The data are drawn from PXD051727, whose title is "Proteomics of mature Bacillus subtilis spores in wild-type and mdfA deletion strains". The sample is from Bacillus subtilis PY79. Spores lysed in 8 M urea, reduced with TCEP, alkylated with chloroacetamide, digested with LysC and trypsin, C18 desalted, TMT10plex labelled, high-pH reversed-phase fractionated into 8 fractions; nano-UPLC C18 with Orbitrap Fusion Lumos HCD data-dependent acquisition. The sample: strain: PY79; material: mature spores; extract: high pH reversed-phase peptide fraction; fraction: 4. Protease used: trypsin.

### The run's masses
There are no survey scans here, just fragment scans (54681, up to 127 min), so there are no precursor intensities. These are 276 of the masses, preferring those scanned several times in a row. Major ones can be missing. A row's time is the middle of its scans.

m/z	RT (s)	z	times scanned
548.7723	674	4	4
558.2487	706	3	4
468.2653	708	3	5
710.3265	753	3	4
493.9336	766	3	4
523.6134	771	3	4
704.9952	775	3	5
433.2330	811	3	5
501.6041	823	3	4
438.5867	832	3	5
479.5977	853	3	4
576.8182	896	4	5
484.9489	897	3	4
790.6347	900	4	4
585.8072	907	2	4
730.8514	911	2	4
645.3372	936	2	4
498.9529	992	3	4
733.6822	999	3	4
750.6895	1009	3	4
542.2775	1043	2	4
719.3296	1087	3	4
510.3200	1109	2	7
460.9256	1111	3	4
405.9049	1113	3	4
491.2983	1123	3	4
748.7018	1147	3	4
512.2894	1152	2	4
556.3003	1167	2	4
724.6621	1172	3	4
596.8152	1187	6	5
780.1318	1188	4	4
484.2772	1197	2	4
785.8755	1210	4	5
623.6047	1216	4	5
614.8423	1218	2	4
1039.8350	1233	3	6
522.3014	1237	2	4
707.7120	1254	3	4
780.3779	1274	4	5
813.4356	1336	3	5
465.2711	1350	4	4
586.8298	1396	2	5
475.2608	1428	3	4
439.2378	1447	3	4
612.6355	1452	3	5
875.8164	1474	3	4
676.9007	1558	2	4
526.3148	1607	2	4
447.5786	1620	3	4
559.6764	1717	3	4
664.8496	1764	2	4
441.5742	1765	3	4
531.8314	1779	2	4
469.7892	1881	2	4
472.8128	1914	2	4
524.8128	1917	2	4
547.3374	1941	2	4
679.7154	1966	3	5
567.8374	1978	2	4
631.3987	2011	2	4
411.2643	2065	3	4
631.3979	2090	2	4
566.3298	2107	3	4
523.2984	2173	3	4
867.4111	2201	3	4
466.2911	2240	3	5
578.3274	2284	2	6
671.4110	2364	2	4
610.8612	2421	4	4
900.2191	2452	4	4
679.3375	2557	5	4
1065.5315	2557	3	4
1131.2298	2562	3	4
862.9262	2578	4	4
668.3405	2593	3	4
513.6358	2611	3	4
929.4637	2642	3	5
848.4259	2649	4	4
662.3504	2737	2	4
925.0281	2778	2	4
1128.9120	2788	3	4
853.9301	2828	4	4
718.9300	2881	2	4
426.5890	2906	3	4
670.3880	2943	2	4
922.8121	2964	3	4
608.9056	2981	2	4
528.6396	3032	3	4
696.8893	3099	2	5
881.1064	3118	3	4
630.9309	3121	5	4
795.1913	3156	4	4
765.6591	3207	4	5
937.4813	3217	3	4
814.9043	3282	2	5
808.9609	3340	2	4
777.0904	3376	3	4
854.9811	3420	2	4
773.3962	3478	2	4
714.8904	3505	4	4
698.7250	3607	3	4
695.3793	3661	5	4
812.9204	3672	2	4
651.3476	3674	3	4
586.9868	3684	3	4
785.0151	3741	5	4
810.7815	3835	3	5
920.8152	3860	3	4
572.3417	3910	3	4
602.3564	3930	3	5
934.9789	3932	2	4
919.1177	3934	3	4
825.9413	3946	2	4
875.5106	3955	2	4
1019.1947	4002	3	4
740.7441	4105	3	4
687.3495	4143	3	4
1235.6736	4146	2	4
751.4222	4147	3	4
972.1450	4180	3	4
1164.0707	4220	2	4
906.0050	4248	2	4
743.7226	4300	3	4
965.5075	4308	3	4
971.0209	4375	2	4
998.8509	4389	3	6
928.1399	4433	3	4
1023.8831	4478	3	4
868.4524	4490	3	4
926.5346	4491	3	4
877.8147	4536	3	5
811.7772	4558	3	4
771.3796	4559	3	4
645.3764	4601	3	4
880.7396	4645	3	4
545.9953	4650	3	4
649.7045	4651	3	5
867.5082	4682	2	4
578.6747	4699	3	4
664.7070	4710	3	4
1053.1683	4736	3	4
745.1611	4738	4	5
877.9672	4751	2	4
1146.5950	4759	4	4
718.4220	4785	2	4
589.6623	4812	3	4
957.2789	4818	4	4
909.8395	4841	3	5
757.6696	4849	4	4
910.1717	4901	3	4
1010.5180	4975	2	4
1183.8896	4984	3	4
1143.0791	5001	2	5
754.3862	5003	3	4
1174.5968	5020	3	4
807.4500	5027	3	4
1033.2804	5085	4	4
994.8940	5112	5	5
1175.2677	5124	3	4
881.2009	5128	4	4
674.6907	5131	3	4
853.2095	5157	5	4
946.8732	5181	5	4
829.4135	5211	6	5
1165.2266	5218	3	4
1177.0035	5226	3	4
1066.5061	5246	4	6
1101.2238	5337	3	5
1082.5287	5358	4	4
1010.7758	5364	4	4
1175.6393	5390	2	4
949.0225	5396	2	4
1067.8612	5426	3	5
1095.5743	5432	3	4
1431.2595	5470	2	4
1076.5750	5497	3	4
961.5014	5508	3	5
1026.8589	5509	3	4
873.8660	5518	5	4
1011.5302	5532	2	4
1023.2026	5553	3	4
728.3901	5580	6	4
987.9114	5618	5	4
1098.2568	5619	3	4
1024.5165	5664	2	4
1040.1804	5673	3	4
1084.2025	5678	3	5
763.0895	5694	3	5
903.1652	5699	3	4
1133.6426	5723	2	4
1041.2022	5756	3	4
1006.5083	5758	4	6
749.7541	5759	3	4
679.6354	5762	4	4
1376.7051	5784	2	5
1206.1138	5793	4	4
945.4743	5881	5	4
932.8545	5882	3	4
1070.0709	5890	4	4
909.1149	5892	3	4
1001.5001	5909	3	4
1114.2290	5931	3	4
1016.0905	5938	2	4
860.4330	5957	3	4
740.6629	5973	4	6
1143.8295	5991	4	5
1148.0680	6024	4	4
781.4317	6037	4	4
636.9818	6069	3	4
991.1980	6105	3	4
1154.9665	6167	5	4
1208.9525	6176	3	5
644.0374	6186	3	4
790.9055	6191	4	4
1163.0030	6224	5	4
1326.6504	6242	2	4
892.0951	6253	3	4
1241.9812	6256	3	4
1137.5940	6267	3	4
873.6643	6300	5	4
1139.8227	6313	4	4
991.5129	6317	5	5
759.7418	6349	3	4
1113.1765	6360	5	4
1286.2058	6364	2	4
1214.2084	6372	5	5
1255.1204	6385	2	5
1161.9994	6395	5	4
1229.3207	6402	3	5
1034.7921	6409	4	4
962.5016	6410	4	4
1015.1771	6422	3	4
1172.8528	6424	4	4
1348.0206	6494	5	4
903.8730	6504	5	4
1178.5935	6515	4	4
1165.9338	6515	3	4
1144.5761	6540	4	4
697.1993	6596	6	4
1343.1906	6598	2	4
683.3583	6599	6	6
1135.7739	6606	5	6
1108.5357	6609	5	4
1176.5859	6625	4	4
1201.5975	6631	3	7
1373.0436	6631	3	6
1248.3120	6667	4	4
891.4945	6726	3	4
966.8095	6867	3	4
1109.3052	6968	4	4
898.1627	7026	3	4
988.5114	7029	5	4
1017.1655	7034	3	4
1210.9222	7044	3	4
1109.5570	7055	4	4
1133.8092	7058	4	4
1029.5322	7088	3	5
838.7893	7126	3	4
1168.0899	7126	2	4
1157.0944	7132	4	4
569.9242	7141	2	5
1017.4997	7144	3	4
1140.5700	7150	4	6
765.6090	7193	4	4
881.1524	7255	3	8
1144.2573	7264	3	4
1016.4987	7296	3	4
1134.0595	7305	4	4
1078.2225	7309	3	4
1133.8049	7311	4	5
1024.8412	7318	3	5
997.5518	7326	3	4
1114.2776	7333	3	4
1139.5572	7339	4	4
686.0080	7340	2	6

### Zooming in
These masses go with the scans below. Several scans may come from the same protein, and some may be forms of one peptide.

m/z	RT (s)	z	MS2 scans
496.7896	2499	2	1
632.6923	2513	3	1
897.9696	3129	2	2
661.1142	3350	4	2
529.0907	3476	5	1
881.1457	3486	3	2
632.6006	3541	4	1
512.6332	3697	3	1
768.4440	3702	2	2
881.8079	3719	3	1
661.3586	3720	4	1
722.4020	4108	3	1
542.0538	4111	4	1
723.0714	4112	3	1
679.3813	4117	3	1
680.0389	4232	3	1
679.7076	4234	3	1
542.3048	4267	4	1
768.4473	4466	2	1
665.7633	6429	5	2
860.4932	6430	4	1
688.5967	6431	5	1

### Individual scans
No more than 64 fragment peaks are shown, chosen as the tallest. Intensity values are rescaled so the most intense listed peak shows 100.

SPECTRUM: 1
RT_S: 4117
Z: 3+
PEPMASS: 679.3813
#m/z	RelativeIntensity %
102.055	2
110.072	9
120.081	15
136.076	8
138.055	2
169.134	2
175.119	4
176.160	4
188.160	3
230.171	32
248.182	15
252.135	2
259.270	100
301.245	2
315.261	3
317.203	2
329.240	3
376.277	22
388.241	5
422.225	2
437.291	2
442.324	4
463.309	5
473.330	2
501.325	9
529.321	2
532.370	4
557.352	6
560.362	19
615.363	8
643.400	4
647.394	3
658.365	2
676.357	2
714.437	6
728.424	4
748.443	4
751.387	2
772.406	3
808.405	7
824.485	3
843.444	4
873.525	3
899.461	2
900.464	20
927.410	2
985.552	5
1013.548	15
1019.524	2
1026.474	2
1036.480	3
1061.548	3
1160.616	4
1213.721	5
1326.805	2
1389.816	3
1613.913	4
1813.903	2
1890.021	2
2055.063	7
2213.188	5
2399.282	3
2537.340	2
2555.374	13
Proposed sequence: [TMT6plex]-VIDGNNGLFVAM[Oxidation]PSK[TMT6plex] (prob. 0.99)
From: Putative septation protein SpoVG (spoVG, P28015)
Assigned peaks: 120.08 = F immonium, 230.17 = cleaved tag, 301.25 = a1, 329.24 = b1, 376.28 = y1, 442.32 = b2, 463.31 = y2, 557.35 = b3, 560.36 = y3, 643.40 = y4-CH4SO, 714.44 = y5-CH4SO, 728.42 = b5

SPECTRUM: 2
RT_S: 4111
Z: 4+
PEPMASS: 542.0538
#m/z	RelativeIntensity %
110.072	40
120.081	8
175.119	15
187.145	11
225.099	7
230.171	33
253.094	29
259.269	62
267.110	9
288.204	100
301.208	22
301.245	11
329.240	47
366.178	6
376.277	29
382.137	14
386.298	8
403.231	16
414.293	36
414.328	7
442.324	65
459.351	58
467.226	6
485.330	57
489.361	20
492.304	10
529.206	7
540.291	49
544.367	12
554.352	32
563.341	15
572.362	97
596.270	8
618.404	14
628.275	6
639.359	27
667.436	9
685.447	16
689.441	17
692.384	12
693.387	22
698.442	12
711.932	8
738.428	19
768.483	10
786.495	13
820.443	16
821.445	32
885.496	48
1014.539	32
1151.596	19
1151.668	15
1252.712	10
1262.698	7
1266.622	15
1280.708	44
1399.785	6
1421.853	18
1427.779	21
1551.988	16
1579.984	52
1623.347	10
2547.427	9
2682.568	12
Proposed sequence: [TMT6plex]-AIASITLDHEFVVHDIR (prob. 0.99)
From: Putative septation protein SpoVG (spoVG, P28015)
Assigned peaks: 110.07 = H immonium, 120.08 = F immonium, 175.12 = y1, 225.10 = internal-DH-CO, 230.17 = cleaved tag, 253.09 = internal-DH, 267.11 = internal-HE, 288.20 = y2, 301.21 = b1, 366.18 = internal-LDH, 382.14 = internal-DHE, 386.30 = a2, 403.23 = y3, 414.29 = b2, 467.23 = internal-TLDH, 485.33 = b3, 529.21 = internal-DHEF, 540.29 = y4, 544.37 = a4, 554.35 = b4-H2O, 572.36 = b4, 639.36 = y5, 667.44 = b5-H2O, 685.45 = b5, 738.43 = y6, 768.48 = b6-H2O, 786.50 = b6, 885.50 = y7, 1014.54 = y8, 1151.60 = y9, 1151.67 = b9, 1252.71 = a10, 1262.70 = b10-H2O, 1266.62 = y10, 1280.71 = b10, 1399.79 = a11, 1427.78 = b11
Probably mixed in: [TMT6plex]-YVAEQIAELK[TMT6plex]/3 at m/z 541.32, with 376.28 = y1, 489.36 = y2, 492.30 = b2, 563.34 = b3, 618.40 = y3, 689.44 = y4, 692.38 = b4, 820.44 = b5

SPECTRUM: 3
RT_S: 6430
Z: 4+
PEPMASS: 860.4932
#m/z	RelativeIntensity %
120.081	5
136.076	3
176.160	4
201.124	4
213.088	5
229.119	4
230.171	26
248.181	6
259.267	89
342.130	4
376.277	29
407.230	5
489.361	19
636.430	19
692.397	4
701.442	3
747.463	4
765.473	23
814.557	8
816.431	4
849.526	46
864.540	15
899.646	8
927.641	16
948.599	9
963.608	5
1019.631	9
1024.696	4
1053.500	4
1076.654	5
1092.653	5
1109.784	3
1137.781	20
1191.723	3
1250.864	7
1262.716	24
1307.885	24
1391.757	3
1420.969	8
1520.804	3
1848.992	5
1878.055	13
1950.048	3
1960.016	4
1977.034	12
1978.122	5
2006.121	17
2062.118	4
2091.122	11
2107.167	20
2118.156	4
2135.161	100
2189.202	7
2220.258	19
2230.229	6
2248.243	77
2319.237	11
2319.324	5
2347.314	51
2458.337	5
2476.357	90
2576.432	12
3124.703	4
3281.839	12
Proposed sequence: [TMT6plex]-FK[TMT6plex]DVAGADEEK[TMT6plex]QELVEVVEFLK[TMT6plex] (prob. 0.99)
From: ATP-dependent zinc metalloprotease FtsH (ftsH, P37476)
Assigned peaks: 120.08 = F immonium, 201.12 = internal-VE-CO, 229.12 = internal-VE, 230.17 = cleaved tag, 376.28 = y1, 489.36 = y2, 636.43 = y3, 747.46 = y4-H2O, 765.47 = y4, 849.53 = b3, 864.54 = y5, 948.60 = b4, 963.61 = y6, 1019.63 = b5, 1076.65 = b6, 1092.65 = y7, 1191.72 = y8, 1262.72 = b8, 1391.76 = b9, 1520.80 = b10, 1878.06 = b11, 1978.12 = a12, 2006.12 = b12, 2107.17 = a13, 2135.16 = b13, 2220.26 = a14, 2230.23 = b14-H2O, 2248.24 = b14, 2319.32 = a15, 2347.31 = b15, 2458.34 = b16-H2O, 2476.36 = b16

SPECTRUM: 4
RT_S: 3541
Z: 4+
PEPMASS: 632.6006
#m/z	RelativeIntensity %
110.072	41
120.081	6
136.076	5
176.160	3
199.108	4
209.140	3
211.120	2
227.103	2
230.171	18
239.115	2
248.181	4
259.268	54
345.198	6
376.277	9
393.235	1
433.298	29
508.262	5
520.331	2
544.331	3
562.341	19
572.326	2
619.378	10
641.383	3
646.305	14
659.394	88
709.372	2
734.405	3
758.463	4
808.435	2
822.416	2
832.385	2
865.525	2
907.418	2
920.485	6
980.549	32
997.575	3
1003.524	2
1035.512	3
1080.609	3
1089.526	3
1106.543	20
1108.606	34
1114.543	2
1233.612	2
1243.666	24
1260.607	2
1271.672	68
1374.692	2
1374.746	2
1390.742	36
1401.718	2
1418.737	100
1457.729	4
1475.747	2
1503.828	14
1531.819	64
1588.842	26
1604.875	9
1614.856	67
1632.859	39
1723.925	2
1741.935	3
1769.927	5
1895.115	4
Proposed sequence: [TMT6plex]-YDK[TMT6plex]DQYFLTHVPEGK[TMT6plex] (prob. 0.99)
From: ATP-dependent zinc metalloprotease FtsH (ftsH, P37476)
Assigned peaks: 110.07 = H immonium, 120.08 = F immonium, 136.08 = Y immonium, 199.11 = internal-PE-CO, 211.12 = internal-TH-CO, 227.10 = internal-PE, 230.17 = cleaved tag, 239.12 = internal-TH, 376.28 = y1, 393.24 = b1, 433.30 = y2, 508.26 = b2, 544.33 = y3-H2O, 562.34 = y3, 641.38 = y4-H2O, 659.39 = y4, 758.46 = y5, 865.53 = b3, 980.55 = b4, 1080.61 = a5, 1108.61 = b5, 1271.67 = b6, 1390.74 = a7, 1401.72 = b7-NH3, 1418.74 = b7, 1503.83 = a8, 1531.82 = b8, 1604.88 = a9, 1614.86 = b9-H2O, 1632.86 = b9, 1741.94 = a10, 1769.93 = b10

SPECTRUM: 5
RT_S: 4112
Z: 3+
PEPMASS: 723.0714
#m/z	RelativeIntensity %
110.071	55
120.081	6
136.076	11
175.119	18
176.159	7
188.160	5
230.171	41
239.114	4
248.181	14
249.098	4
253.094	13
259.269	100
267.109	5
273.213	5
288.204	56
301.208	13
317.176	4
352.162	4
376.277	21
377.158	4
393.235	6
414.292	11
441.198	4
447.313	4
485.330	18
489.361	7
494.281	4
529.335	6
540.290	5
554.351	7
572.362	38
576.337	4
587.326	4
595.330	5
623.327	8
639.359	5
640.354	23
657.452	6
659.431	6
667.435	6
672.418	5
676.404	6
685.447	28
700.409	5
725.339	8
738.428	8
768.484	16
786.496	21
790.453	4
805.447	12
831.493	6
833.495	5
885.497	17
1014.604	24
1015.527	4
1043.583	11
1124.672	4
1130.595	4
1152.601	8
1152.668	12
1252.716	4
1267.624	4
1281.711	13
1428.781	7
Proposed sequence: [TMT6plex]-AIASITLDHEFVVHDIR picked at isotope +2 (prob. 0.99)
From: Putative septation protein SpoVG (spoVG, P28015)
Assigned peaks: 110.07 = H immonium, 120.08 = F immonium, 175.12 = y1, 230.17 = cleaved tag, 239.11 = internal-HE-CO, 249.10 = internal-HE-H2O, 253.09 = internal-DH, 267.11 = internal-HE, 273.21 = a1, 288.20 = y2, 301.21 = b1, 352.16 = internal-VHD, 414.29 = b2, 485.33 = b3, 540.29 = y4, 554.35 = b4-H2O, 572.36 = b4, 576.34 = b9^2, 639.36 = y5, 657.45 = a5, 667.44 = b5-H2O, 685.45 = b5, 738.43 = y6, 768.48 = b6-H2O, 786.50 = b6, 885.50 = y7, 1014.60 = b8

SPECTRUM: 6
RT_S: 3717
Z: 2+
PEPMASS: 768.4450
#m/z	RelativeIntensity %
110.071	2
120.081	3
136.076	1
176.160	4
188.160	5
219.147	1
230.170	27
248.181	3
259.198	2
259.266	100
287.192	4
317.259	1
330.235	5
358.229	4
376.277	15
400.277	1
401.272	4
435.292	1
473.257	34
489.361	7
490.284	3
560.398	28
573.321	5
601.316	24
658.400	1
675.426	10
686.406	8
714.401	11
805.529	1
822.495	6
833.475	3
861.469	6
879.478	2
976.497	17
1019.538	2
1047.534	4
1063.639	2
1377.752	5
Proposed sequence: [TMT6plex]-GADQIFN[Deamidated]ALK[TMT6plex] (prob. 0.99)
From: ATP-dependent zinc metalloprotease FtsH (ftsH, P37476)
Assigned peaks: 120.08 = F immonium, 230.17 = cleaved tag, 259.20 = a1, 287.19 = b1, 330.24 = a2, 358.23 = b2, 376.28 = y1, 473.26 = b3, 489.36 = y2, 560.40 = y3, 573.32 = a4, 601.32 = b4, 658.40 = y4-NH3, 675.43 = y4, 686.41 = a5, 714.40 = b5, 822.50 = y5, 833.48 = a6, 861.47 = b6, 976.50 = b7, 1019.54 = a8, 1047.53 = b8, 1063.64 = y7

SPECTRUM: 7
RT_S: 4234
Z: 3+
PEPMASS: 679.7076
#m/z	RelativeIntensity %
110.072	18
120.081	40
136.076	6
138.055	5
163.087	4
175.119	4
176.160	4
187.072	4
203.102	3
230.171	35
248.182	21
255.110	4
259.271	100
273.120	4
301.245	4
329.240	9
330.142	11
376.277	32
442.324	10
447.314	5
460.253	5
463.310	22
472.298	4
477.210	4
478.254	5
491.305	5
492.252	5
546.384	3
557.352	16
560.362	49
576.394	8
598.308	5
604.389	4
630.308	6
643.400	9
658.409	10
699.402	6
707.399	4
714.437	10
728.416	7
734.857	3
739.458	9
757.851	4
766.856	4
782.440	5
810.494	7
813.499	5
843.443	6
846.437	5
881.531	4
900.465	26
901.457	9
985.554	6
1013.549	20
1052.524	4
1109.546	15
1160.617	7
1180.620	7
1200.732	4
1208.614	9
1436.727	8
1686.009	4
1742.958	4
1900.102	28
Relative to scan 1, this peptide measures about 0.98 Da heavier. The peaks in common include that scan's b1, b2, b3, b5, y1, y2 and y3.
Proposed sequence: [TMT6plex]-VIDGNN[Deamidated]GLFVAM[Oxidation]PSK[TMT6plex] (prob. 0.99)
From: Putative septation protein SpoVG (spoVG, P28015)
Assigned peaks: 120.08 = F immonium, 230.17 = cleaved tag, 301.25 = a1, 329.24 = b1, 376.28 = y1, 442.32 = b2, 463.31 = y2, 557.35 = b3, 560.36 = y3, 643.40 = y4-CH4SO, 707.40 = y4, 714.44 = y5-CH4SO, 728.42 = b5, 843.44 = b6, 846.44 = y14-NH3^2, 900.47 = b7, 985.55 = a8, 1013.55 = b8, 1160.62 = b9

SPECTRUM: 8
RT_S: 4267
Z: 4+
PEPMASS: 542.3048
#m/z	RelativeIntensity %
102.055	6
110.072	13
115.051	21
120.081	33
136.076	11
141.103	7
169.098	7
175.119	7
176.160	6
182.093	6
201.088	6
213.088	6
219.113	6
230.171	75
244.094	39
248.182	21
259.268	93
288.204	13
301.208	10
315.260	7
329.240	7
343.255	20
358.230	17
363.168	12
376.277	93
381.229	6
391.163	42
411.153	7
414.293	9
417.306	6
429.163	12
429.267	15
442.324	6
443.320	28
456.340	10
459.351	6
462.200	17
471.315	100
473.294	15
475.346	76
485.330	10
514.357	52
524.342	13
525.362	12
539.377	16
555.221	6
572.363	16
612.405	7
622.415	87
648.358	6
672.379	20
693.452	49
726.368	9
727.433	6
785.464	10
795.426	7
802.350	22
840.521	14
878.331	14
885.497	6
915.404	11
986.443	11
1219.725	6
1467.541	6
Proposed sequence: [TMT6plex]-AIASITLDHEFVVHDIR picked at isotope +1 (prob. 0.50)
From: Putative septation protein SpoVG (spoVG, P28015), if the peptide is right
Assigned peaks: 102.06 = E immonium, 110.07 = H immonium, 120.08 = F immonium, 175.12 = y1, 230.17 = cleaved tag, 288.20 = y2, 301.21 = b1, 414.29 = b2, 485.33 = b3, 572.36 = b4, 885.50 = y7

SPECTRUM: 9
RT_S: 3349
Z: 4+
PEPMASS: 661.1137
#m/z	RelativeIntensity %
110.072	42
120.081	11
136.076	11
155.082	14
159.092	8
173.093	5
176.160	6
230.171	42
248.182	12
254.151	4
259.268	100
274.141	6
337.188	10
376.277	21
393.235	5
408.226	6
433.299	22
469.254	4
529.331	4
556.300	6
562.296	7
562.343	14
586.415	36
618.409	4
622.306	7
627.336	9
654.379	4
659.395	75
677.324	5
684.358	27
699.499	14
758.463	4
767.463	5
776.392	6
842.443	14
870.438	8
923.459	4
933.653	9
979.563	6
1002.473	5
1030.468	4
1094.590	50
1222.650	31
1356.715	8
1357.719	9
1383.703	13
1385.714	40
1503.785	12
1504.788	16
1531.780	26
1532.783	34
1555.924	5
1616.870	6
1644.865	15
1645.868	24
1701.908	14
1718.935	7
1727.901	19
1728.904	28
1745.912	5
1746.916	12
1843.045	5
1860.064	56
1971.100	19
Relative to scan 4, the neutral mass is about 114.05 Da heavier. Shared peaks include that scan's y1, y2, y3, y4 and y5. Shifted by that mass: scan 4's b2 to 622.31 (b3 here), b3 to 979.56 (b4 here), b4 to 1094.59 (b5 here), b5 to 1222.65 (b6 here), b6 to 1385.71 (b7 here).
Proposed sequence: [TMT6plex]-NYDK[TMT6plex]DQYFLTHVPEGK[TMT6plex] (prob. 0.98)
From: ATP-dependent zinc metalloprotease FtsH (ftsH, P37476)
Assigned peaks: 110.07 = H immonium, 120.08 = F immonium, 136.08 = Y immonium, 230.17 = cleaved tag, 376.28 = y1, 433.30 = y2, 562.34 = y3, 622.31 = b3, 659.40 = y4, 684.36 = b7-H2O^2, 758.46 = y5, 979.56 = b4, 1094.59 = b5, 1222.65 = b6, 1357.72 = a7, 1385.71 = b7, 1504.79 = a8, 1532.78 = b8, 1644.87 = y12-H2O, 1645.87 = b9, 1728.90 = b10-H2O, 1746.92 = b10

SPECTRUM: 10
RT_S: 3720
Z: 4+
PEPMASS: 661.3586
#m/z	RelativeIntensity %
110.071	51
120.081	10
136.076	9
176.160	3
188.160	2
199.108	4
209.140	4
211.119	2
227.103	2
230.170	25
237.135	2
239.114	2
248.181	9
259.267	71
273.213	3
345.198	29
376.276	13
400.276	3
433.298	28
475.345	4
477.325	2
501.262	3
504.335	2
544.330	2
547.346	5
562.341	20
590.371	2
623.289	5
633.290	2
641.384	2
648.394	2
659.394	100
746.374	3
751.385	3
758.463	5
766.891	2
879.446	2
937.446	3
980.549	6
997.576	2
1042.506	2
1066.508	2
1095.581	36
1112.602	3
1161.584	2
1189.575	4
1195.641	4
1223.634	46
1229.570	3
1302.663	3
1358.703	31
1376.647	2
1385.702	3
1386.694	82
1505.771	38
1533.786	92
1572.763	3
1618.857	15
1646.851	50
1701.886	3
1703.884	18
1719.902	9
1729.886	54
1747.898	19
Relative to scan 9, the neutral mass is about 0.98 Da heavier. The peaks in common include scan 9's y1, y2, y3, y4 and y5. Moved by the same mass: that scan's b3 to 623.29, b4 to 980.55, b5 to 1095.58, b6 to 1223.63, b7 to 1386.69.
Proposed sequence: [TMT6plex]-N[Deamidated]YDK[TMT6plex]DQYFLTHVPEGK[TMT6plex] (prob. 0.99)
From: ATP-dependent zinc metalloprotease FtsH (ftsH, P37476)
Assigned peaks: 110.07 = H immonium, 120.08 = F immonium, 136.08 = Y immonium, 199.11 = internal-PE-CO, 209.14 = internal-HV-CO, 211.12 = internal-TH-CO, 227.10 = internal-PE, 230.17 = cleaved tag, 237.14 = internal-HV, 239.11 = internal-TH, 345.20 = b1, 376.28 = y1, 433.30 = y2, 544.33 = y3-H2O, 562.34 = y3, 623.29 = b3, 641.38 = y4-H2O, 659.39 = y4, 751.39 = internal-YDK[TMT6plex]D, 758.46 = y5, 980.55 = b4, 1095.58 = b5, 1195.64 = a6, 1223.63 = b6, 1358.70 = a7, 1386.69 = b7, 1618.86 = a9, 1646.85 = b9, 1719.90 = a10, 1729.89 = b10-H2O, 1747.90 = b10

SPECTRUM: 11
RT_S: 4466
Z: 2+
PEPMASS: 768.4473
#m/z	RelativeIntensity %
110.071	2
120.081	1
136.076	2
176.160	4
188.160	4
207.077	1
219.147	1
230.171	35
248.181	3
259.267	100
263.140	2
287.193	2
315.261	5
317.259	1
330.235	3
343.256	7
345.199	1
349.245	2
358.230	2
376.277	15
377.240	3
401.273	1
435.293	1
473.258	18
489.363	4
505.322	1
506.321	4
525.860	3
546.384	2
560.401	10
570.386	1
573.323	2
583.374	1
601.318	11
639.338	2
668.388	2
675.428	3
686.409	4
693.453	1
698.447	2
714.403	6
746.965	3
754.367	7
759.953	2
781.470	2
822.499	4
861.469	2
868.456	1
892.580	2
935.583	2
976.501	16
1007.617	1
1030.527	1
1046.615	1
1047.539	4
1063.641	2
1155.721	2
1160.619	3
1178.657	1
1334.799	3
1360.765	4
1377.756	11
Same precursor as scan 6, but 12 min later. Shared peaks include scan 6's b7, b8, y1, y2, y3, y4, y5 and y7.
Proposed sequence: [TMT6plex]-GADQIFN[Deamidated]ALK[TMT6plex] (prob. 0.99)
From: ATP-dependent zinc metalloprotease FtsH (ftsH, P37476)
Assigned peaks: 120.08 = F immonium, 230.17 = cleaved tag, 287.19 = b1, 330.24 = a2, 358.23 = b2, 376.28 = y1, 473.26 = b3, 489.36 = y2, 560.40 = y3, 573.32 = a4, 601.32 = b4, 675.43 = y4, 686.41 = a5, 714.40 = b5, 822.50 = y5, 861.47 = b6, 935.58 = y6, 976.50 = b7, 1046.62 = y7-NH3, 1047.54 = b8, 1063.64 = y7, 1160.62 = b9, 1178.66 = y8

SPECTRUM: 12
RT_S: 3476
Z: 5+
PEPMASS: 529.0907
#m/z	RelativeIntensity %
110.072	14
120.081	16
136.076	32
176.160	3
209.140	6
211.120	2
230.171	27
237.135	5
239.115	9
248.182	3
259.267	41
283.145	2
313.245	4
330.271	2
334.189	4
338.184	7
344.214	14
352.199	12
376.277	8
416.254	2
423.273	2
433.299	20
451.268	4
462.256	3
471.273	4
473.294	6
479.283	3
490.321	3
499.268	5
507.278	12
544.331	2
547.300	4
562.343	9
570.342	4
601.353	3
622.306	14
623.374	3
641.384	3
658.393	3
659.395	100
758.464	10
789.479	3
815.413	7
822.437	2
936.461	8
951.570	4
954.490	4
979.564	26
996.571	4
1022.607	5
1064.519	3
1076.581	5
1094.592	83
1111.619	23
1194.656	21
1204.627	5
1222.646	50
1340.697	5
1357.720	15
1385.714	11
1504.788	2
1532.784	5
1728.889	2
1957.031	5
Same neutral mass as scan 9, at another charge, but 2 min later. Shared peaks include scan 9's b6, b7, b8, y1, y2, y3, y4 and y5.
Proposed sequence: [TMT6plex]-NYDK[TMT6plex]DQYFLTHVPEGK[TMT6plex] (prob. 0.99)
From: ATP-dependent zinc metalloprotease FtsH (ftsH, P37476)
Assigned peaks: 110.07 = H immonium, 120.08 = F immonium, 136.08 = Y immonium, 209.14 = internal-HV-CO, 211.12 = internal-TH-CO, 230.17 = cleaved tag, 237.14 = internal-HV, 239.12 = internal-TH, 334.19 = internal-HVP, 338.18 = internal-THV, 344.21 = b1, 352.20 = internal-LTH, 376.28 = y1, 433.30 = y2, 451.27 = internal-LTHV, 473.29 = internal-DK[TMT6plex], 479.28 = a2, 499.27 = internal-FLTH, 507.28 = b2, 544.33 = y3-H2O, 562.34 = y3, 601.35 = internal-K[TMT6plex]DQ, 622.31 = b3, 641.38 = y4-H2O, 659.40 = y4, 758.46 = y5, 951.57 = a4, 979.56 = b4, 996.57 = y7, 1076.58 = b5-H2O, 1094.59 = b5, 1194.66 = a6, 1222.65 = b6, 1357.72 = a7, 1385.71 = b7, 1504.79 = a8, 1532.78 = b8

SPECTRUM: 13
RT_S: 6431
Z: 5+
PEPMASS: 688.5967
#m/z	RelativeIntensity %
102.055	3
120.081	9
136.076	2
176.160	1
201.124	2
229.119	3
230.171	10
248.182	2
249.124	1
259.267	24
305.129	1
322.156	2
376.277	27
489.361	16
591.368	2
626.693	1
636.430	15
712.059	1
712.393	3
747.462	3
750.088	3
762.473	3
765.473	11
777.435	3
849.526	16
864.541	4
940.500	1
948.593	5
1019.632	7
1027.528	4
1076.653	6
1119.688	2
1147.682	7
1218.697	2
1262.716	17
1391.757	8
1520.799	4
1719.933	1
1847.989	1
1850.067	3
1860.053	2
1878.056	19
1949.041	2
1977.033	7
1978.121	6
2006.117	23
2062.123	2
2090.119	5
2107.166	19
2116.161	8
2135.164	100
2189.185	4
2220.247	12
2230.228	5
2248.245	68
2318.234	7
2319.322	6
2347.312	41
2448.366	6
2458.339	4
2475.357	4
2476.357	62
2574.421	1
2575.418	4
The same neutral mass as scan 3, in a different charge state and at about the same time. Recurring here: scan 3's b14, b15, b16, y1, y2, y3, y4 and y5.
Proposed sequence: [TMT6plex]-FK[TMT6plex]DVAGADEEK[TMT6plex]QELVEVVEFLK[TMT6plex] (prob. 0.99)
From: ATP-dependent zinc metalloprotease FtsH (ftsH, P37476)
Assigned peaks: 102.06 = E immonium, 120.08 = F immonium, 201.12 = internal-VE-CO, 229.12 = internal-VE, 230.17 = cleaved tag, 376.28 = y1, 489.36 = y2, 626.69 = b11^3, 636.43 = y3, 712.39 = b13^3, 747.46 = y4-H2O, 750.09 = b14^3, 765.47 = y4, 849.53 = b3, 864.54 = y5, 948.59 = b4, 1019.63 = b5, 1076.65 = b6, 1119.69 = a7, 1147.68 = b7, 1262.72 = b8, 1391.76 = b9, 1520.80 = b10, 1850.07 = a11, 1860.05 = b11-H2O, 1878.06 = b11, 1978.12 = a12, 2006.12 = b12, 2107.17 = a13, 2135.16 = b13, 2220.25 = a14, 2230.23 = b14-H2O, 2248.25 = b14, 2319.32 = a15, 2347.31 = b15, 2448.37 = a16, 2458.34 = b16-H2O, 2476.36 = b16, 2575.42 = b17

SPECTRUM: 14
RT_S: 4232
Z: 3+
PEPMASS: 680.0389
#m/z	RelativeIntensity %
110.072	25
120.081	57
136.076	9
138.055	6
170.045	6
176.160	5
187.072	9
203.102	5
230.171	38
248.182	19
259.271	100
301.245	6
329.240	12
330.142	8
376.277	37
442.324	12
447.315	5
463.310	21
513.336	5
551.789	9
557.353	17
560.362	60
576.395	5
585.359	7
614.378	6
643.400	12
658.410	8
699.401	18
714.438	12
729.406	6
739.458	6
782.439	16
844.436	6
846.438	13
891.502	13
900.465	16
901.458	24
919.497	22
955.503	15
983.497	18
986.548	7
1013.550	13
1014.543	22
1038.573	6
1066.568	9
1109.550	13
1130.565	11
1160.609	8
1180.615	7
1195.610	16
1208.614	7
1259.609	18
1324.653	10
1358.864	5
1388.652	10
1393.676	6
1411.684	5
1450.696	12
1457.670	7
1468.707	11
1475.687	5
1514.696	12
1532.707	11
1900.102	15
Against scan 7, this peptide measures about 0.99 Da heavier. The peaks in common include that scan's b1, b2, b3, y1, y2 and y3. Shifted by that mass: scan 7's b5 to 729.41, b6 to 844.44, b7 to 901.46, b8 to 1014.54.
Proposed sequence: [TMT6plex]-VIDGN[Deamidated]N[Deamidated]GLFVAM[Oxidation]PSK[TMT6plex] (prob. 0.65) or [TMT6plex]-VIDGN[Deamidated]NGLFVAM[Oxidation]PSK[TMT6plex] picked at isotope +1 (prob. 0.20) or [TMT6plex]-VIDGNN[Deamidated]GLFVAM[Oxidation]PSK[TMT6plex] picked at isotope +1 (prob. 0.10)
From: Putative septation protein SpoVG (spoVG, P28015)
Assigned peaks (top candidate): 120.08 = F immonium, 230.17 = cleaved tag, 301.25 = a1, 329.24 = b1, 376.28 = y1, 442.32 = b2, 463.31 = y2, 557.35 = b3, 560.36 = y3, 614.38 = b4, 643.40 = y4-CH4SO, 714.44 = y5-CH4SO, 729.41 = b5, 844.44 = b6, 846.44 = y14-H2O^2, 901.46 = b7, 1014.54 = b8

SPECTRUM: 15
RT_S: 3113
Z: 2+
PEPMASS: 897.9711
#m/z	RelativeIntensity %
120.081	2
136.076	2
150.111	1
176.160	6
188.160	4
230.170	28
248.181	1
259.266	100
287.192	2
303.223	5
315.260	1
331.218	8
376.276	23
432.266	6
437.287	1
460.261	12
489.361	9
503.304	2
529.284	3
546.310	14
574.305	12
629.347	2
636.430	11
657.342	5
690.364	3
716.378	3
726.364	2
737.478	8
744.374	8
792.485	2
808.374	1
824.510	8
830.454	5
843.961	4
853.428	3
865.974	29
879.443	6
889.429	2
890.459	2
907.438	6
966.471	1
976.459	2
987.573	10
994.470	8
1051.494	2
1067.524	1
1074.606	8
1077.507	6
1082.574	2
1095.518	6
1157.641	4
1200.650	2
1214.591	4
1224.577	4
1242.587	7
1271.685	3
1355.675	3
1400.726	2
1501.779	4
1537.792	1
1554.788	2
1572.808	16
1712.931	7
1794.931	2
Proposed sequence: [TMT6plex]-TENM[Oxidation]SYSTFIK[TMT6plex] (prob. 0.99)
From: ATP-dependent zinc metalloprotease FtsH (ftsH, P37476)
Assigned peaks: 120.08 = F immonium, 136.08 = Y immonium, 230.17 = cleaved tag, 303.22 = a1, 331.22 = b1, 376.28 = y1, 432.27 = a2, 460.26 = b2, 489.36 = y2, 546.31 = a3, 574.31 = b3, 636.43 = y3, 657.34 = b4-CH4SO, 737.48 = y4, 744.37 = b5-CH4SO, 808.37 = b5, 824.51 = y5, 865.97 = precursor-CH4SO^2, 907.44 = b6-CH4SO, 987.57 = y6, 994.47 = b7-CH4SO, 1074.61 = y7, 1095.52 = b8-CH4SO, 1157.64 = y8-CH4SO, 1242.59 = b9-CH4SO, 1271.69 = y9-CH4SO, 1355.68 = b10-CH4SO, 1400.73 = y10-CH4SO, 1794.93 = precursor

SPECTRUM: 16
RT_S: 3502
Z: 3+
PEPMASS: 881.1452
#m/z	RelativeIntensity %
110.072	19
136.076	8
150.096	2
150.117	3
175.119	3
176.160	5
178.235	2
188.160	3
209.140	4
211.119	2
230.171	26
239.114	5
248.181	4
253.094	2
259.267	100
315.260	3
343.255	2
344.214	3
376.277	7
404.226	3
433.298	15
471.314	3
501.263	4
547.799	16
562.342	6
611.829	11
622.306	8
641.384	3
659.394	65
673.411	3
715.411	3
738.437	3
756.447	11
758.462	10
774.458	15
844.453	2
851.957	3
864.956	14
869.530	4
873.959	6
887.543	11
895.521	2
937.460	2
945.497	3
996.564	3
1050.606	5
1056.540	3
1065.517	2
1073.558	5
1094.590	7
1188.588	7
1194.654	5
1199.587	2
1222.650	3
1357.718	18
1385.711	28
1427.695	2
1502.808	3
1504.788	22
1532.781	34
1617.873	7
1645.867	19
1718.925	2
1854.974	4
Same neutral mass as scan 12, at another charge and at about the same time. Shared peaks include scan 12's b7, b8, y1, y2, y3, y4, y5 and y7.
Proposed sequence: [TMT6plex]-NYDK[TMT6plex]DQYFLTHVPEGK[TMT6plex] (prob. 0.99)
From: ATP-dependent zinc metalloprotease FtsH (ftsH, P37476)
Assigned peaks: 110.07 = H immonium, 136.08 = Y immonium, 211.12 = internal-TH-CO, 230.17 = cleaved tag, 239.11 = internal-TH, 344.21 = b1, 376.28 = y1, 433.30 = y2, 547.80 = b5^2, 562.34 = y3, 611.83 = b6^2, 622.31 = b3, 641.38 = y4-H2O, 659.39 = y4, 758.46 = y5, 864.96 = b10-H2O^2, 873.96 = b10^2, 895.52 = y6, 996.56 = y7, 1094.59 = b5, 1194.65 = a6, 1222.65 = b6, 1357.72 = a7, 1385.71 = b7, 1504.79 = a8, 1532.78 = b8, 1617.87 = a9, 1645.87 = b9

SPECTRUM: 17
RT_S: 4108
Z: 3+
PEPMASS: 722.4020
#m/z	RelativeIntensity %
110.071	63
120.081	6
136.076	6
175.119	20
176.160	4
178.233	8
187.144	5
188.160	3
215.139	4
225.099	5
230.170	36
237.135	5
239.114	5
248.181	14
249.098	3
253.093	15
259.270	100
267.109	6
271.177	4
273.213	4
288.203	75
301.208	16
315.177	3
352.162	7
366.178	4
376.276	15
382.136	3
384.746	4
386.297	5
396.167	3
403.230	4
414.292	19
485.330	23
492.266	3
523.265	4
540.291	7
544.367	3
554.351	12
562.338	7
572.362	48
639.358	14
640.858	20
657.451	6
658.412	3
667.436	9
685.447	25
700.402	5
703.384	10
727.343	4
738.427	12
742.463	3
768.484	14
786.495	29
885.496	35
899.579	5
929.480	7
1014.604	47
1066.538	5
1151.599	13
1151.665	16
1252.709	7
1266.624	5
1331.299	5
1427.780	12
Same neutral mass as scan 2, in a different charge state and at about the same time. The peaks in common include scan 2's y2, y3, y4, y5, y6, y7, y9 and y10.
Proposed sequence: [TMT6plex]-AIASITLDHEFVVHDIR (prob. 0.99)
From: Putative septation protein SpoVG (spoVG, P28015)
Assigned peaks: 110.07 = H immonium, 120.08 = F immonium, 175.12 = y1, 187.14 = internal-IT-CO, 215.14 = internal-IT, 225.10 = internal-DH-CO, 230.17 = cleaved tag, 237.14 = internal-VH, 239.11 = internal-HE-CO, 249.10 = internal-HE-H2O, 253.09 = internal-DH, 267.11 = internal-HE, 271.18 = y2-NH3, 273.21 = a1, 288.20 = y2, 301.21 = b1, 352.16 = internal-VHD, 366.18 = internal-LDH, 382.14 = internal-DHE, 386.30 = a2, 403.23 = y3, 414.29 = b2, 485.33 = b3, 523.27 = y4-NH3, 540.29 = y4, 544.37 = a4, 554.35 = b4-H2O, 572.36 = b4, 639.36 = y5, 640.86 = b10^2, 657.45 = a5, 667.44 = b5-H2O, 685.45 = b5, 738.43 = y6, 768.48 = b6-H2O, 786.50 = b6, 885.50 = y7, 899.58 = b7, 1014.60 = b8, 1151.60 = y9, 1151.67 = b9, 1266.62 = y10, 1427.78 = b11

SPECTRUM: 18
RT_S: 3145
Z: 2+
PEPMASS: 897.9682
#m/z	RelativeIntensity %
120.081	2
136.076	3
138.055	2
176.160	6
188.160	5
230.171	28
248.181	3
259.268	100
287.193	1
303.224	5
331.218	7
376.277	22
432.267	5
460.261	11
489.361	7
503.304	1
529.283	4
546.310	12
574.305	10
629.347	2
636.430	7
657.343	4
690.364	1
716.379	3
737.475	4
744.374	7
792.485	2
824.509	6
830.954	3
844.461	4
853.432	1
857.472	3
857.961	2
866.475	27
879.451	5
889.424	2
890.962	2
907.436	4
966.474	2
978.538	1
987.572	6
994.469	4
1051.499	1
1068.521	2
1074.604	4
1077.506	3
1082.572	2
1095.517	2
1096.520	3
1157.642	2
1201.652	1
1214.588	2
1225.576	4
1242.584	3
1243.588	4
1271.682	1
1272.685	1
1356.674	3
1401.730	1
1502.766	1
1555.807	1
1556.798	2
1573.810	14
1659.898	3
Same precursor as scan 15. The peaks in common include that scan's b3, y1, y2, y3, y4, y5, y6 and y7.
Proposed sequence: [TMT6plex]-TENM[Oxidation]SYSTFIK[TMT6plex] (prob. 0.99)
From: ATP-dependent zinc metalloprotease FtsH (ftsH, P37476)
Assigned peaks: 120.08 = F immonium, 136.08 = Y immonium, 230.17 = cleaved tag, 303.22 = a1, 331.22 = b1, 376.28 = y1, 432.27 = a2, 460.26 = b2, 489.36 = y2, 546.31 = a3, 574.31 = b3, 636.43 = y3, 657.34 = b4-CH4SO, 737.48 = y4, 744.37 = b5-CH4SO, 824.51 = y5, 907.44 = b6-CH4SO, 987.57 = y6, 994.47 = b7-CH4SO, 1074.60 = y7, 1095.52 = b8-CH4SO, 1096.52 = b8-CH4SO iso1, 1157.64 = y8-CH4SO, 1242.58 = b9-CH4SO, 1243.59 = b9-CH4SO iso1, 1271.68 = y9-CH4SO, 1272.69 = y9-CH4SO iso1

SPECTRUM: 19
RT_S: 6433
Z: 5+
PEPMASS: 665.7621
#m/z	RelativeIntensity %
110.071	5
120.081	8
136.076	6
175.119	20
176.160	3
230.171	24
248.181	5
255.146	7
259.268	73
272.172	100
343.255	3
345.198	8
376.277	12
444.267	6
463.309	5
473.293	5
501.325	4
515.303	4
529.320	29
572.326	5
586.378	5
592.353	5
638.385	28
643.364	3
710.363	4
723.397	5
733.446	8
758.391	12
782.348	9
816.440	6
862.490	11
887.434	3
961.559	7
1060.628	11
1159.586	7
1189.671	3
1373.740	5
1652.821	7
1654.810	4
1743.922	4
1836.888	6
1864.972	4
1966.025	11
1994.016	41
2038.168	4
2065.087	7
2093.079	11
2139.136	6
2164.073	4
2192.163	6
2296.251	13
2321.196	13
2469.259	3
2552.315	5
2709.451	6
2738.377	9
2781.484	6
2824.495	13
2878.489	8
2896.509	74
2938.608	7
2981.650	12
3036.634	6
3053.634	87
Proposed sequence: [TMT6plex]-DVAGADEEK[TMT6plex]QELVEVVEFLK[TMT6plex]DPR with a sodium ion in place of a proton (+21.982 Da); the site is not settled (prob. 0.90)
From: ATP-dependent zinc metalloprotease FtsH (ftsH, P37476)
Assigned peaks: 120.08 = F immonium, 175.12 = y1, 230.17 = cleaved tag, 255.15 = y2-NH3, 272.17 = y2, 345.20 = b1, 444.27 = b2, 473.29 = internal-K[TMT6plex]D, 515.30 = b3, 572.33 = b4, 586.38 = internal-LK[TMT6plex]D, 643.36 = b5, 733.45 = internal-FLK[TMT6plex]D, 758.39 = b6, 887.43 = b7, 1373.74 = b9, 1652.82 = b11, 1864.97 = b13, 1966.03 = a14, 1994.02 = b14, 2065.09 = a15, 2093.08 = b15, 2192.16 = b16, 2321.20 = b17, 2938.61 = b20, 3036.63 = b21-NH3, 3053.63 = b21

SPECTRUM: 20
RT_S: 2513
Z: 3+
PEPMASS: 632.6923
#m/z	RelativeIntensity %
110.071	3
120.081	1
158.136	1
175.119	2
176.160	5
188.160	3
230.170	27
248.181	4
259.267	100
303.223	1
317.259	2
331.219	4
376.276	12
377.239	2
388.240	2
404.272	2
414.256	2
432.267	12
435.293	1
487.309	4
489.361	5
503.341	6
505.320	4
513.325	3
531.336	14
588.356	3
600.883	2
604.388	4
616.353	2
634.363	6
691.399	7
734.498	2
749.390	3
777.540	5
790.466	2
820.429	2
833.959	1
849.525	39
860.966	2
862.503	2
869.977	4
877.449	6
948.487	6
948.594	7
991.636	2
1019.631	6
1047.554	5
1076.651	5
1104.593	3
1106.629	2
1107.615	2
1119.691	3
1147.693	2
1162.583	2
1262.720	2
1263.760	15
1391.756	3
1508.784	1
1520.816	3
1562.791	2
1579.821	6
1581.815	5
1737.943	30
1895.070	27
Compared with scan 3, the neutral mass is about 1542.89 Da lighter. The peaks in common include that scan's b3, b4, b5, b6, b8, b9, b10 and y1.
Proposed sequence: [TMT6plex]-FK[TMT6plex]DVAGADEEK[TMT6plex] (prob. 0.99)
From: ATP-dependent zinc metalloprotease FtsH (ftsH, P37476)
Assigned peaks: 120.08 = F immonium, 230.17 = cleaved tag, 376.28 = y1, 377.24 = b1, 487.31 = y2-H2O, 505.32 = y2, 616.35 = y3-H2O, 634.36 = y3, 734.50 = b2, 749.39 = y4, 820.43 = y5, 849.53 = b3, 877.45 = y6, 948.49 = y7, 948.59 = b4, 991.64 = a5, 1019.63 = b5, 1047.55 = y8, 1076.65 = b6, 1119.69 = a7, 1147.69 = b7, 1162.58 = y9, 1262.72 = b8, 1391.76 = b9, 1520.82 = b10

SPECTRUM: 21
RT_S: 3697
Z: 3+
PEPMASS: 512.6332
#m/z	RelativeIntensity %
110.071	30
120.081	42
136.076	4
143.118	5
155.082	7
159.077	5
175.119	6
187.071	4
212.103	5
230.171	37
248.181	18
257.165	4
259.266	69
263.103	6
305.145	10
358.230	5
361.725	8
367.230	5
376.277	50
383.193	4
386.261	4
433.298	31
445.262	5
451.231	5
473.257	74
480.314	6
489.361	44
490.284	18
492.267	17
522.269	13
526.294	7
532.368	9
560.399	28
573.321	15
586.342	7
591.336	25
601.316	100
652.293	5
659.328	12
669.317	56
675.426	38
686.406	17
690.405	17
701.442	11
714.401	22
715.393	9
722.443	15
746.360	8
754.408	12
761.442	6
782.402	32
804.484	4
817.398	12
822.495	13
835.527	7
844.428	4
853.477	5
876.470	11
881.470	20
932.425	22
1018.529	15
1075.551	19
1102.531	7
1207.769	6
Same neutral mass as scan 11, in a different charge state, but 13 min earlier. The peaks in common include that scan's b3, b4, b5, y1, y2, y3, y4 and y5.
Proposed sequence: [TMT6plex]-GADQIFN[Deamidated]ALK[TMT6plex] (prob. 0.99)
From: ATP-dependent zinc metalloprotease FtsH (ftsH, P37476)
Assigned peaks: 120.08 = F immonium, 230.17 = cleaved tag, 358.23 = b2, 376.28 = y1, 445.26 = a3, 473.26 = b3, 489.36 = y2, 560.40 = y3, 573.32 = a4, 601.32 = b4, 675.43 = y4, 686.41 = a5, 714.40 = b5, 822.50 = y5

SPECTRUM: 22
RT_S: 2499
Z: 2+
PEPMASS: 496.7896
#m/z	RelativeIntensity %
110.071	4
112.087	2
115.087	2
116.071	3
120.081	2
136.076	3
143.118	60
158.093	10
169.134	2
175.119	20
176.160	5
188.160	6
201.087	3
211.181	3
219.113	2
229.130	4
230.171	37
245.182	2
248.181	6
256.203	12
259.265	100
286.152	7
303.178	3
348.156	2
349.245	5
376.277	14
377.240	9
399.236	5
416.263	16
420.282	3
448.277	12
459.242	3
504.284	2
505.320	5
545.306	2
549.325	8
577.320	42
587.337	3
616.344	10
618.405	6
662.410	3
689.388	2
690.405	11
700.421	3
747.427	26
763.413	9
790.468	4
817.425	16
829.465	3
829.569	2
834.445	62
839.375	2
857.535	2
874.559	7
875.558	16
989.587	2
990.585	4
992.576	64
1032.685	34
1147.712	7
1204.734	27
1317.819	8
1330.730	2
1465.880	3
Proposed sequence: [TMT6plex]-FAELGAR (prob. 0.99)
From: ATP-dependent zinc metalloprotease FtsH (ftsH, P37476)
Assigned peaks: 112.09 = R-NH3 immonium, 120.08 = F immonium, 158.09 = y1-NH3, 175.12 = y1, 229.13 = y2-NH3, 230.17 = cleaved tag, 286.15 = y3-NH3, 303.18 = y3, 349.25 = a1, 377.24 = b1, 399.24 = y4-NH3, 416.26 = y4, 420.28 = a2, 448.28 = b2, 545.31 = y5, 549.33 = a3, 577.32 = b3, 616.34 = y6, 662.41 = a4, 690.41 = b4, 747.43 = b5, 992.58 = precursor

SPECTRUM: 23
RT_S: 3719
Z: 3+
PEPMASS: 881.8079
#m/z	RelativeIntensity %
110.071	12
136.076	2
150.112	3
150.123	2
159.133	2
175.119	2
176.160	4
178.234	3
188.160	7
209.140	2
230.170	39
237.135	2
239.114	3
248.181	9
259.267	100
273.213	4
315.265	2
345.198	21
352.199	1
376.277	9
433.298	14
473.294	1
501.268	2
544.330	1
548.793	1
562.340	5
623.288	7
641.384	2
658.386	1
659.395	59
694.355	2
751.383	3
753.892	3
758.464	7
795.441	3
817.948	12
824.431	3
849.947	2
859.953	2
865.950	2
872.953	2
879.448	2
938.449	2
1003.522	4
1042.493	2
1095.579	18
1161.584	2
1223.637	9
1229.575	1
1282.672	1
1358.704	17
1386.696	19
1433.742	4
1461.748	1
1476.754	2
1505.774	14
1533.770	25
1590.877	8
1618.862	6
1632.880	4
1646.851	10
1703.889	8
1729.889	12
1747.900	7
Proposed sequence: [TMT6plex]-N[Deamidated]YDK[TMT6plex]DQYFLTHVPEGK[TMT6plex] picked at isotope +1 (prob. 0.90)
From: ATP-dependent zinc metalloprotease FtsH (ftsH, P37476)
Assigned peaks: 110.07 = H immonium, 136.08 = Y immonium, 209.14 = internal-HV-CO, 230.17 = cleaved tag, 237.14 = internal-HV, 239.11 = internal-TH, 345.20 = b1, 352.20 = internal-LTH, 376.28 = y1, 433.30 = y2, 473.29 = internal-DK[TMT6plex], 544.33 = y3-H2O, 562.34 = y3, 623.29 = b3, 641.38 = y4-H2O, 659.40 = y4, 751.38 = internal-YDK[TMT6plex]D, 758.46 = y5, 1095.58 = b5, 1223.64 = b6, 1358.70 = a7, 1386.70 = b7, 1505.77 = a8, 1533.77 = b8, 1618.86 = a9, 1646.85 = b9, 1729.89 = b10-H2O, 1747.90 = b10

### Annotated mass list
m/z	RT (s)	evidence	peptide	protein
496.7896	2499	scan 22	[TMT6plex]-FAELGAR	ftsH
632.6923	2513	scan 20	[TMT6plex]-FK[TMT6plex]DVAGADEEK[TMT6plex]	ftsH
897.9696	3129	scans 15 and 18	[TMT6plex]-TENM[Oxidation]SYSTFIK[TMT6plex]	ftsH
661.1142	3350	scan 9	[TMT6plex]-NYDK[TMT6plex]DQYFLTHVPEGK[TMT6plex]	ftsH
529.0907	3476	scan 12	[TMT6plex]-NYDK[TMT6plex]DQYFLTHVPEGK[TMT6plex]	ftsH
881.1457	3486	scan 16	[TMT6plex]-NYDK[TMT6plex]DQYFLTHVPEGK[TMT6plex]	ftsH
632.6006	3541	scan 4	[TMT6plex]-YDK[TMT6plex]DQYFLTHVPEGK[TMT6plex]	ftsH
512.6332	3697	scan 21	[TMT6plex]-GADQIFN[Deamidated]ALK[TMT6plex]	ftsH
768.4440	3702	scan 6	[TMT6plex]-GADQIFN[Deamidated]ALK[TMT6plex]	ftsH
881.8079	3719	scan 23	[TMT6plex]-N[Deamidated]YDK[TMT6plex]DQYFLTHVPEGK[TMT6plex] picked at isotope +1	ftsH
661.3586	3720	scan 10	[TMT6plex]-N[Deamidated]YDK[TMT6plex]DQYFLTHVPEGK[TMT6plex]	ftsH
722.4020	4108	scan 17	[TMT6plex]-AIASITLDHEFVVHDIR	spoVG
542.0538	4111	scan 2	[TMT6plex]-AIASITLDHEFVVHDIR	spoVG
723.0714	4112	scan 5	[TMT6plex]-AIASITLDHEFVVHDIR picked at isotope +2	spoVG
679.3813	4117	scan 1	[TMT6plex]-VIDGNNGLFVAM[Oxidation]PSK[TMT6plex]	spoVG
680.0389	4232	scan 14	[TMT6plex]-VIDGN[Deamidated]N[Deamidated]GLFVAM[Oxidation]PSK[TMT6plex] (uncertain)	spoVG
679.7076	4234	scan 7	[TMT6plex]-VIDGNN[Deamidated]GLFVAM[Oxidation]PSK[TMT6plex]	spoVG
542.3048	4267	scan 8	[TMT6plex]-AIASITLDHEFVVHDIR picked at isotope +1 (uncertain)	spoVG, if the peptide is right
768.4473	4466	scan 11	[TMT6plex]-GADQIFN[Deamidated]ALK[TMT6plex]	ftsH
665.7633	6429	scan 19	[TMT6plex]-DVAGADEEK[TMT6plex]QELVEVVEFLK[TMT6plex]DPR + a sodium ion in place of a proton (+21.982 Da) (site open)	ftsH
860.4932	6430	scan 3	[TMT6plex]-FK[TMT6plex]DVAGADEEK[TMT6plex]QELVEVVEFLK[TMT6plex]	ftsH
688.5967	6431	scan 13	[TMT6plex]-FK[TMT6plex]DVAGADEEK[TMT6plex]QELVEVVEFLK[TMT6plex]	ftsH

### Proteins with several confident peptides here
- Scans 1, 2, 5, 7, 14 and 17: 2 peptides of Putative septation protein SpoVG (spoVG, P28015). These scans cover residues 19-50 of its 97 residues. Scan 8 may belong here too.
- Scans 3, 4, 6, 9, 10, 11, 12, 13, 15, 16, 18, 19, 20, 21, 22 and 23: 8 peptides of ATP-dependent zinc metalloprotease FtsH (ftsH, P37476). These scans cover residues 32-42, 69-94, 160-184 and 186-192 of its 637 residues.